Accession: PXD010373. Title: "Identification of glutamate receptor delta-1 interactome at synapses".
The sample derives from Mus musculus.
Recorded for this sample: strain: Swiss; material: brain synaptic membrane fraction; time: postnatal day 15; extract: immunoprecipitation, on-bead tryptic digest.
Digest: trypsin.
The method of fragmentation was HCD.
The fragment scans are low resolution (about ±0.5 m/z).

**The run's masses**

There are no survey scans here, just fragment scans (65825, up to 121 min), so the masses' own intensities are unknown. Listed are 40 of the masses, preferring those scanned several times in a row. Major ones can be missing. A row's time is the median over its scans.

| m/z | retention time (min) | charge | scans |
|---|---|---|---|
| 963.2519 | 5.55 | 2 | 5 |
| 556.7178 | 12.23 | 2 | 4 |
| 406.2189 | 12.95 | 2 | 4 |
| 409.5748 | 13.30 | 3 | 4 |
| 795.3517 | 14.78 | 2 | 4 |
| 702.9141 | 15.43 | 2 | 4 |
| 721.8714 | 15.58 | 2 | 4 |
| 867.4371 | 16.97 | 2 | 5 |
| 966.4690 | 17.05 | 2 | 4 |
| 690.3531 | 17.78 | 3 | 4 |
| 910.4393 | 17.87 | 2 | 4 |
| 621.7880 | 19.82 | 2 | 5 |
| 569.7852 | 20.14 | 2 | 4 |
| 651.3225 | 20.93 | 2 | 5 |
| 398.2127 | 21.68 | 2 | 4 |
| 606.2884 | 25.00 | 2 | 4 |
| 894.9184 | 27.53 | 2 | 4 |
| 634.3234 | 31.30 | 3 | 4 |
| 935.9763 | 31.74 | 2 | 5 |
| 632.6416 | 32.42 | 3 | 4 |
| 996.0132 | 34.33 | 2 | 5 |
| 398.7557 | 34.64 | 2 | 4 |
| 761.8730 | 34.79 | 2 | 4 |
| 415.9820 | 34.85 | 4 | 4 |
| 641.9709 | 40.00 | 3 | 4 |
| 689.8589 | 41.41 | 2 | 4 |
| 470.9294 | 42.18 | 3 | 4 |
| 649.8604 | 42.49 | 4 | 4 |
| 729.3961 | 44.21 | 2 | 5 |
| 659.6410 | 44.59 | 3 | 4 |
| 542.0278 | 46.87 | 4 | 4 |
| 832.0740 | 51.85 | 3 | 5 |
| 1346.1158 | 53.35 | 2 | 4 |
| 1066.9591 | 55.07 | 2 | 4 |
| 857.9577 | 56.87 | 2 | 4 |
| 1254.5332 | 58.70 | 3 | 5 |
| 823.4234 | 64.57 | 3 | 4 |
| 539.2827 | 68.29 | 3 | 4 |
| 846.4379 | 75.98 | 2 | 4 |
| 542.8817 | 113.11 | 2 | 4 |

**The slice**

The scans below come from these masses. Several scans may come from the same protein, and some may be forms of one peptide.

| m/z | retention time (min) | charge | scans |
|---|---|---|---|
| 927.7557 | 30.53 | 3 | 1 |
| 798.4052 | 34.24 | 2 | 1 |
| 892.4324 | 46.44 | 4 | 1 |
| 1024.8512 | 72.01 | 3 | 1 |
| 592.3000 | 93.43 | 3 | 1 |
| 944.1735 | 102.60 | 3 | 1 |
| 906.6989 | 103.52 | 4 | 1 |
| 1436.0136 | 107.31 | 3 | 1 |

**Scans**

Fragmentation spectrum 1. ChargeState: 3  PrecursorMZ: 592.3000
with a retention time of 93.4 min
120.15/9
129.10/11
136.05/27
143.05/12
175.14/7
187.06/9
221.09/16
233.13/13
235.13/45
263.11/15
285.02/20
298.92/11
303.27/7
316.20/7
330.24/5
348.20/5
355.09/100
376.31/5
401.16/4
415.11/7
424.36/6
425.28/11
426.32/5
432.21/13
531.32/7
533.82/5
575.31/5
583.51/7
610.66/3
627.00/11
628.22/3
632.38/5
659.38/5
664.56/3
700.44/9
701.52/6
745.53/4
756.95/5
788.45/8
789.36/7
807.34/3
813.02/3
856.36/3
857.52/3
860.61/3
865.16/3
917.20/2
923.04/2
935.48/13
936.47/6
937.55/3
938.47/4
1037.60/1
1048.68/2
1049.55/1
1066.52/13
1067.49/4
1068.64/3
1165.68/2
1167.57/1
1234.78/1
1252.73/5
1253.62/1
Peptide: DFLFSVMFEQVERK
ID confidence: secure
What each peak is: 355.09: b6^2+, 235.13: a2, 263.11: b2, 1066.52: y8, 935.48: y7, 432.21: y3, 129.10: y1-18, 627.00: y10^2+, 120.15: imm(F), 700.44: y11^2+, 788.45: y6, 531.32: y4, 583.51: y9^2+, 303.27: y2, 936.47: y7 isotope, 659.38: y5, 756.95: y12^2+, 533.82: y8^2+, 1252.73: y10, 330.24: y5^2+, 348.20: a3, 376.31: b3, 1067.49: y8 isotope, 1165.68: y9, 1253.62: y10 isotope

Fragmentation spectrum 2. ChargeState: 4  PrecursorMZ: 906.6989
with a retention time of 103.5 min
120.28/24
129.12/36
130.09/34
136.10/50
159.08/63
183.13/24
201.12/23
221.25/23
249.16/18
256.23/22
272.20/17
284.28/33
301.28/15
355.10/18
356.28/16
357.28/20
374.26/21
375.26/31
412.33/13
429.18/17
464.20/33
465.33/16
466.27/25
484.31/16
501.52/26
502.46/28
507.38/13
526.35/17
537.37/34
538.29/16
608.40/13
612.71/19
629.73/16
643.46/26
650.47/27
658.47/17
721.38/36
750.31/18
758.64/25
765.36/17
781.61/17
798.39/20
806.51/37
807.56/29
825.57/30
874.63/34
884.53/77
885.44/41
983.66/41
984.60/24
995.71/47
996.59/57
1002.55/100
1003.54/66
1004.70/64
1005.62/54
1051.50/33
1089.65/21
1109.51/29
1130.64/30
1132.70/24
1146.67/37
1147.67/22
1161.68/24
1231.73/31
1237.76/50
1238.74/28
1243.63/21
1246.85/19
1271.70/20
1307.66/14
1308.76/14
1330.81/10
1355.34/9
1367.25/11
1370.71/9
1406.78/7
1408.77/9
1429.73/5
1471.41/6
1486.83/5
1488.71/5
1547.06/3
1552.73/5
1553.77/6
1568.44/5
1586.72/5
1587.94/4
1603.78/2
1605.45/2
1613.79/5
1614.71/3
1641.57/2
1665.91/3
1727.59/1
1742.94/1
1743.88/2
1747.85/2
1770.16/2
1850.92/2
Peptide: HQEEQEDVNKPAWGVSSSPWVTFVYALYQVK picked at isotope +2
ID confidence: secure
What each peak is: 884.53: y7, 159.08: imm(W), 1237.76: b22-18^2+ or b10, 136.10: imm(Y), 983.66: y8, 885.44: y7 isotope, 1146.67: b20^2+, 721.38: y6, 129.12: y1-18, 537.37: y4, 874.63: b15^2+, 1231.73: y10, 1130.64: y9, 1109.51: b9, 650.47: y5, 984.60: y8 isotope, 120.28: imm(F), 374.26: y3, 357.28: y3-17, 612.71: b16^3+, 1246.85: b22^2+, 249.16: b2-17, 538.29: y4 isotope, 1330.81: y11, 1486.83: b26^2+, 1613.79: y13, 1614.71: y13 isotope, 1747.85: b15, 1605.45: y28-18^2+

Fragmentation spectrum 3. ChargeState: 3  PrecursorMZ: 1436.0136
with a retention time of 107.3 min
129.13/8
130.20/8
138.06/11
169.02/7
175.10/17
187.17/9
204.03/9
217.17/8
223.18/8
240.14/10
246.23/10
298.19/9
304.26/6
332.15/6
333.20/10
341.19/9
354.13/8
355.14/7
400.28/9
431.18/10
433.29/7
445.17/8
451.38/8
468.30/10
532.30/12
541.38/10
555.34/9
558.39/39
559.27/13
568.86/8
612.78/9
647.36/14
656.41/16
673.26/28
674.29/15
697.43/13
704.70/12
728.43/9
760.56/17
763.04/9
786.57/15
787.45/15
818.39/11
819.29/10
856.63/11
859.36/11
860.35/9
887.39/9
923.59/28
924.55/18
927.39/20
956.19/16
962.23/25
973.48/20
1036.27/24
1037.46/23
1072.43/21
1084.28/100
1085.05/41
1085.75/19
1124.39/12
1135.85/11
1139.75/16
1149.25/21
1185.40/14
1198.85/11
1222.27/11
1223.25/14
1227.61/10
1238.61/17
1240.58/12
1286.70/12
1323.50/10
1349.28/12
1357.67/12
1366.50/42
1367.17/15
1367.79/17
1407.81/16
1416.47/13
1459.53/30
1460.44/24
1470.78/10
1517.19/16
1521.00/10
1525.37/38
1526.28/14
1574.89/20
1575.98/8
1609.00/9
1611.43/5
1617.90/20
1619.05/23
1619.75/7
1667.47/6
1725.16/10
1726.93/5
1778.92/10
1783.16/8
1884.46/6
Peptide: VSEQNDADNVSVMSVSSNFEPFATDDLGNTVIHLDQALAR
ID confidence: secure
What each peak is: 1084.28: y20^2+, 1366.50: y25^2+, 558.39: y5, 1459.53: y27^2+ or b14-17, 673.26: y6 or b6, 923.59: y8, 962.23: y18^2+, 1072.43: b10, 1617.90: y30^2+ or y15-18, 973.48: b9 or y27^3+, 924.55: y8 isotope, 175.10: y1, 1139.75: y21-18^2+, 656.41: y6-17 or b6-17, 1407.81: y13, 786.57: y7, 559.27: y5 isotope, 1240.58: b12-18, 859.36: b8, 818.39: y15^2+, 1135.85: y10, 1222.27: y22^2+, 246.23: y2, 541.38: y5-17 or b5-17, 1521.00: y14, 298.19: b3-18, 341.19: y3-18, 187.17: b2, 169.02: b2-18, 1667.47: y31^2+

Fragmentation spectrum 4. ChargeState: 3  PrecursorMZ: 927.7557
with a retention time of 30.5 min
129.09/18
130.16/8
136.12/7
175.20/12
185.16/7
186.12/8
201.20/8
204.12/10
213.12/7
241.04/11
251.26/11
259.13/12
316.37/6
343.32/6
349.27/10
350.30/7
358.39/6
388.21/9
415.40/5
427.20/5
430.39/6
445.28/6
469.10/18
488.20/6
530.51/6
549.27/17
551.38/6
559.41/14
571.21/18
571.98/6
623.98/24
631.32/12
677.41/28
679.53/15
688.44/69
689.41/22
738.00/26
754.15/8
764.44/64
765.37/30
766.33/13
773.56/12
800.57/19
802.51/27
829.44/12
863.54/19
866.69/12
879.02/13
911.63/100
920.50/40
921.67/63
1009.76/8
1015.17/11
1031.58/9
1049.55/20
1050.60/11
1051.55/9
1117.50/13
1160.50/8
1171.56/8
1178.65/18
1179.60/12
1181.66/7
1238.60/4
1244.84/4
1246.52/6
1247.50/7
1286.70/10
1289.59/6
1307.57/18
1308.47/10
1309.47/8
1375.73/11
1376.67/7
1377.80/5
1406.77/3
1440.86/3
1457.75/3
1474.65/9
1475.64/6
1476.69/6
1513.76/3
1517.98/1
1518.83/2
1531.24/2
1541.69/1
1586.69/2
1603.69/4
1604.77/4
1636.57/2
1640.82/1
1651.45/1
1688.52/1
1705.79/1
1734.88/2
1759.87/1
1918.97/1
Peptide: LHVAHGEDEEEEVEEEGVSGASLSSR
ID confidence: secure
What each peak is: 688.44: b12^2+, 764.44: y8, 921.67: p-18^3+, 920.50: y10, 765.37: y8 isotope, 677.41: y7, 802.51: b14^2+, 738.00: b13^2+, 623.98: b11^2+, 1049.55: y11, 863.54: y9, 1178.65: y12, 1307.57: y13, 549.27: y5, 559.41: b10^2+, 1117.50: b10, 1179.60: y12 isotope, 175.20: y1, 1050.60: y11 isotope, 1375.73: b12, 251.26: b2, 349.27: y3, 1308.47: y13 isotope, 1031.58: y11-18, 1474.65: b13, 1009.76: b18^2+, 1376.67: b12 isotope, 1246.52: b11, 430.39: b8^2+, 445.28: y4-17, 1289.59: y13-18, 1475.64: b13 isotope, 1603.69: b14, 1604.77: b14 isotope, 1406.77: y14

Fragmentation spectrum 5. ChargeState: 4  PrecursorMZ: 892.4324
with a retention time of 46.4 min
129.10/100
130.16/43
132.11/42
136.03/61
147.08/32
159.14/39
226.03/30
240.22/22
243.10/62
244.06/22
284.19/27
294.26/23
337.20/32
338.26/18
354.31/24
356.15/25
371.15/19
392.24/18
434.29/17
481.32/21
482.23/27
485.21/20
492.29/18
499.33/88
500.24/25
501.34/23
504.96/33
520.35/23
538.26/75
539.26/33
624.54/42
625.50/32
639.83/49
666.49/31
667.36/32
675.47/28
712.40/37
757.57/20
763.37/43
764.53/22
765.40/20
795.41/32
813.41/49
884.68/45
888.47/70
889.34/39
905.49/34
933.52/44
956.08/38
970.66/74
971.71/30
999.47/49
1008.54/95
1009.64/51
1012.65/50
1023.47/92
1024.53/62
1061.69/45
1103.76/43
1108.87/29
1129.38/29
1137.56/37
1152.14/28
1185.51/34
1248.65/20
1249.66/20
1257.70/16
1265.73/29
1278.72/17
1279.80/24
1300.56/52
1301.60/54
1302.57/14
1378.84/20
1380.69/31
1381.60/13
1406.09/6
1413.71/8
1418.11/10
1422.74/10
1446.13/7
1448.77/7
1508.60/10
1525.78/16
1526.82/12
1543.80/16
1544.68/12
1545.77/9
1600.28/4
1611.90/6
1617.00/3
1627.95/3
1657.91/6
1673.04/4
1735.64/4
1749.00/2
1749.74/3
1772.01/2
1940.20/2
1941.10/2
Peptide: NQKQPEEEAENTKTPWLYDQEGGVEKPFFK
ID confidence: secure
What each peak is: 129.10: y1-18, 1008.54: y9, 499.33: b4, 538.26: y4, 970.66: y16^2+, 243.10: b2, 136.03: imm(Y), 1009.64: y9 isotope, 1012.65: b17^2+, 159.14: imm(W), 956.08: b16^2+, 1137.56: y10, 905.49: y23^3+, 504.96: y9^2+, 539.26: y4 isotope, 795.41: y6, 147.08: y1, 666.49: y5, 1380.69: y12, 1108.87: y28^3+, 1265.73: y11, 482.23: b4-17, 500.24: b4 isotope, 354.31: b3-17 or b6-18^2+, 520.35: y4-18, 294.26: y2, 481.32: b4-18, 757.57: y19^3+, 371.15: b3, 492.29: b8^2+, 1525.78: y13-18 or y26-18^2+, 1543.80: y13, 1544.68: y13 isotope, 1508.60: b13-18, 1627.95: b14, 1941.10: y16 isotope, 1940.20: y16

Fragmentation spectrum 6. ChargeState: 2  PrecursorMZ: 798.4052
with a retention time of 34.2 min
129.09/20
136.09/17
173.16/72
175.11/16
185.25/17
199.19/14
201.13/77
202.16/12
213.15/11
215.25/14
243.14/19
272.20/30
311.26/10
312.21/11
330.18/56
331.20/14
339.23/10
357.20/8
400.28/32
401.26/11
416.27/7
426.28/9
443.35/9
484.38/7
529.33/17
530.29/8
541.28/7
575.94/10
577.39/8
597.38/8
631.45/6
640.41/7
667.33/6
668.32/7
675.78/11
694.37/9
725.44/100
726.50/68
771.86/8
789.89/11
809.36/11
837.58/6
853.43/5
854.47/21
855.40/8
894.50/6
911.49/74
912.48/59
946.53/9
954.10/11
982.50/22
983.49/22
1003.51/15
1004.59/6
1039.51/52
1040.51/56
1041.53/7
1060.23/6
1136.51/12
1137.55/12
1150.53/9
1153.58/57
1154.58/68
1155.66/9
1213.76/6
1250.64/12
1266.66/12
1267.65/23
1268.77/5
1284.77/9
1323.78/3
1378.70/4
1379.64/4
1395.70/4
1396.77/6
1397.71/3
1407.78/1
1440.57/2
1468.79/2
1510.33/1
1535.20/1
Peptide: SLELNGAGEPVEGAPR
ID confidence: secure
What each peak is: 725.44: y7, 201.13: b2, 911.49: y9, 173.16: a2, 1153.58: y12, 330.18: b3, 1039.51: y11, 400.28: y4, 272.20: y2, 982.50: y10, 854.47: y8, 529.33: y5, 175.11: y1, 1266.66: y13, 1136.51: y12-17, 312.21: b3-18, 401.26: y4 isotope, 426.28: b4-17, 443.35: b4, 577.39: y12^2+, 855.40: y8 isotope, 597.38: b6-17, 668.32: b7-17, 894.50: y9-17, 667.33: b7-18, 837.58: y8-17, 853.43: b9-18, 1378.70: y14-17, 1395.70: y14, 1379.64: y14-17 isotope

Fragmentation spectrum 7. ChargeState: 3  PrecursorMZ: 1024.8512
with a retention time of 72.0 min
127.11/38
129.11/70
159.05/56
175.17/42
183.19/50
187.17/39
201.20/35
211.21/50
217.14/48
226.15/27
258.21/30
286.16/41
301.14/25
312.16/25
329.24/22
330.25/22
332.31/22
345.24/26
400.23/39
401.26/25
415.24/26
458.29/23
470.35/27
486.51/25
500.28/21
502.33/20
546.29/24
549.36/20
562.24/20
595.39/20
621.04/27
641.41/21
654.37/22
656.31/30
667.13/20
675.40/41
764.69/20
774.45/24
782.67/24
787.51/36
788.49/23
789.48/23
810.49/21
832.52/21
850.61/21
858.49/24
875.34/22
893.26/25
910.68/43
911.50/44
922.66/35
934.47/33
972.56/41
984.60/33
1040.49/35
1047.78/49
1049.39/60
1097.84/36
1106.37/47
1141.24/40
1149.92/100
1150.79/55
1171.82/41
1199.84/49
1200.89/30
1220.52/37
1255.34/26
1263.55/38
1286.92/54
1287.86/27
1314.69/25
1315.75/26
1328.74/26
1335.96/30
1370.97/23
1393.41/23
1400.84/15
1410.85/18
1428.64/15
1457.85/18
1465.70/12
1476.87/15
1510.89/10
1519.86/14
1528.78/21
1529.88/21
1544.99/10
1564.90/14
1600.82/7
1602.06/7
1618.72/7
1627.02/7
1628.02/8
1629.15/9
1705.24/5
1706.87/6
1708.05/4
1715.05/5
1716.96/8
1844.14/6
Peptide: TDLSEQVSNGPVESVTLENSPLVWKEGR picked at isotope +2
ID confidence: favoured
Close rivals: TDLSEQVSN(+0.98)GPVESVTLENSPLVWKEGR picked at isotope +1 - outside chance; TDLSEQVSNGPVESVTLEN(+0.98)SPLVWKEGR picked at isotope +1 - outside chance
What each peak is (top candidate): 1149.92: y21^2+, 1049.39: y19^2+, 159.05: imm(W), 217.14: b2, 1106.37: y20^2+, 175.17: y1, 675.40: y5, 1263.55: y23^2+, 922.66: y16^2+, 934.47: b18-18^2+, 984.60: y8, 656.31: b6-18, 1328.74: a13, 1315.75: y11 isotope, 1314.69: y11, 312.16: b3-18, 774.45: y6, 546.29: b5, 330.25: b3, 832.52: a8, 1528.78: y13, 1529.88: y13 isotope, 1410.85: y12-17, 1510.89: y13-18, 1629.15: y14 isotope, 1628.02: y14, 1844.14: y16, 1715.05: y15

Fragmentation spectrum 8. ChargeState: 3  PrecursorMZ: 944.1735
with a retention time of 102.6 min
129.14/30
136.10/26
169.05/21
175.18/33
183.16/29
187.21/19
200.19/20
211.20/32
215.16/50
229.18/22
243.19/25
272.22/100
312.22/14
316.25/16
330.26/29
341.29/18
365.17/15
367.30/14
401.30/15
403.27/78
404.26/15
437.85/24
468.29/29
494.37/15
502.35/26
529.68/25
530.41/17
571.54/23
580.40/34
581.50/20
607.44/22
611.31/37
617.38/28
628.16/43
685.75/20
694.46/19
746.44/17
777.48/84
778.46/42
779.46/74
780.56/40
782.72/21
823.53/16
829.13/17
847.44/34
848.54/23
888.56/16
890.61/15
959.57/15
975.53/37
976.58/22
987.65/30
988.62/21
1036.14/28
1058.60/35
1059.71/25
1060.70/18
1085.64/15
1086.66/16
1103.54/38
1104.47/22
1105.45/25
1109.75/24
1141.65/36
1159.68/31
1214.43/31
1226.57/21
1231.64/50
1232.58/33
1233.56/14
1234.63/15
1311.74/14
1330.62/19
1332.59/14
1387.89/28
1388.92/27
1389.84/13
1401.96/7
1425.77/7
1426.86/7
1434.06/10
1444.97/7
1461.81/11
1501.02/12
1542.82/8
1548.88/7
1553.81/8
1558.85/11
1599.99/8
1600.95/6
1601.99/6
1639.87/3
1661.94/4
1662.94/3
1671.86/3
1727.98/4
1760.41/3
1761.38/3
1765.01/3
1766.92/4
Peptide: IPVPSSPVPIATIDLVQQQTEDVMPR
ID confidence: secure
What each peak is: 272.22: y2, 777.48: b8, 403.27: y3, 1231.64: y10, 628.16: b13-18^2+, 778.46: b8 isotope, 1103.54: y9, 975.53: y8, 1141.65: b12-18, 1058.60: b11, 847.44: y7, 580.40: b12^2+, 1232.58: y10 isotope, 175.18: y1, 211.20: b2, 1159.68: b12, 1214.43: b23^2+, 987.65: b10, 183.16: a2, 617.38: y5, 1387.89: b14, 1388.92: b14 isotope, 502.35: y4, 1059.71: b11 isotope, 848.54: y7 isotope, 1104.47: y9 isotope, 976.58: y8 isotope, 988.62: b10 isotope, 1330.62: y11, 694.46: b14^2+, 746.44: y6, 1085.64: y9-18, 494.37: b5, 404.26: y3 isotope, 1501.02: b15, 1558.85: y13, 1599.99: b16, 1425.77: y12-18, 1426.86: y12-18 isotope, 1600.95: b16 isotope, 1727.98: b17, 1671.86: y14

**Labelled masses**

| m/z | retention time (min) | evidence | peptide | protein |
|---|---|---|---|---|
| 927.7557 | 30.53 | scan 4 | LHVAHGEDEEEEVEEEGVSGASLSSR | Pcm1 |
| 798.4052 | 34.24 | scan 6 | SLELNGAGEPVEGAPR | Strn4 |
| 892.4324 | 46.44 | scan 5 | NQKQPEEEAENTKTPWLYDQEGGVEKPFFK | Pcm1 |
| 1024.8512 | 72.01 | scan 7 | TDLSEQVSNGPVESVTLENSPLVWKEGR picked at isotope +2 (uncertain) | Strn4 |
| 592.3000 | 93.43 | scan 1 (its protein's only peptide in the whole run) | DFLFSVMFEQVERK | Micu2 (rests on one peptide) |
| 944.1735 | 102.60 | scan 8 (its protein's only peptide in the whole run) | IPVPSSPVPIATIDLVQQQTEDVMPR | Mfsd6 (rests on one peptide) |
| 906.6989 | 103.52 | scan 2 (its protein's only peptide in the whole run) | HQEEQEDVNKPAWGVSSSPWVTFVYALYQVK picked at isotope +2 | Mfsd6 (rests on one peptide) |
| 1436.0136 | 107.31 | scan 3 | VSEQNDADNVSVMSVSSNFEPFATDDLGNTVIHLDQALAR | Pcm1 |

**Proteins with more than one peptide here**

- Scans 2 and 8: 2 peptides of Major facilitator superfamily domain-containing protein 6 (Mfsd6, Q8CBH5). These scans cover residues 642-667 and 679-709 of its 775 residues.
- Scans 3, 4 and 5: 3 peptides of Pericentriolar material 1 protein (Pcm1, Q9R0L6). These scans cover residues 617-642, 1193-1222 and 1482-1521 of its 2025 residues.
- Scans 6 and 7: 2 peptides of Striatin-4 (Strn4, P58404). These scans cover residues 148-175 and 206-221 of its 760 residues.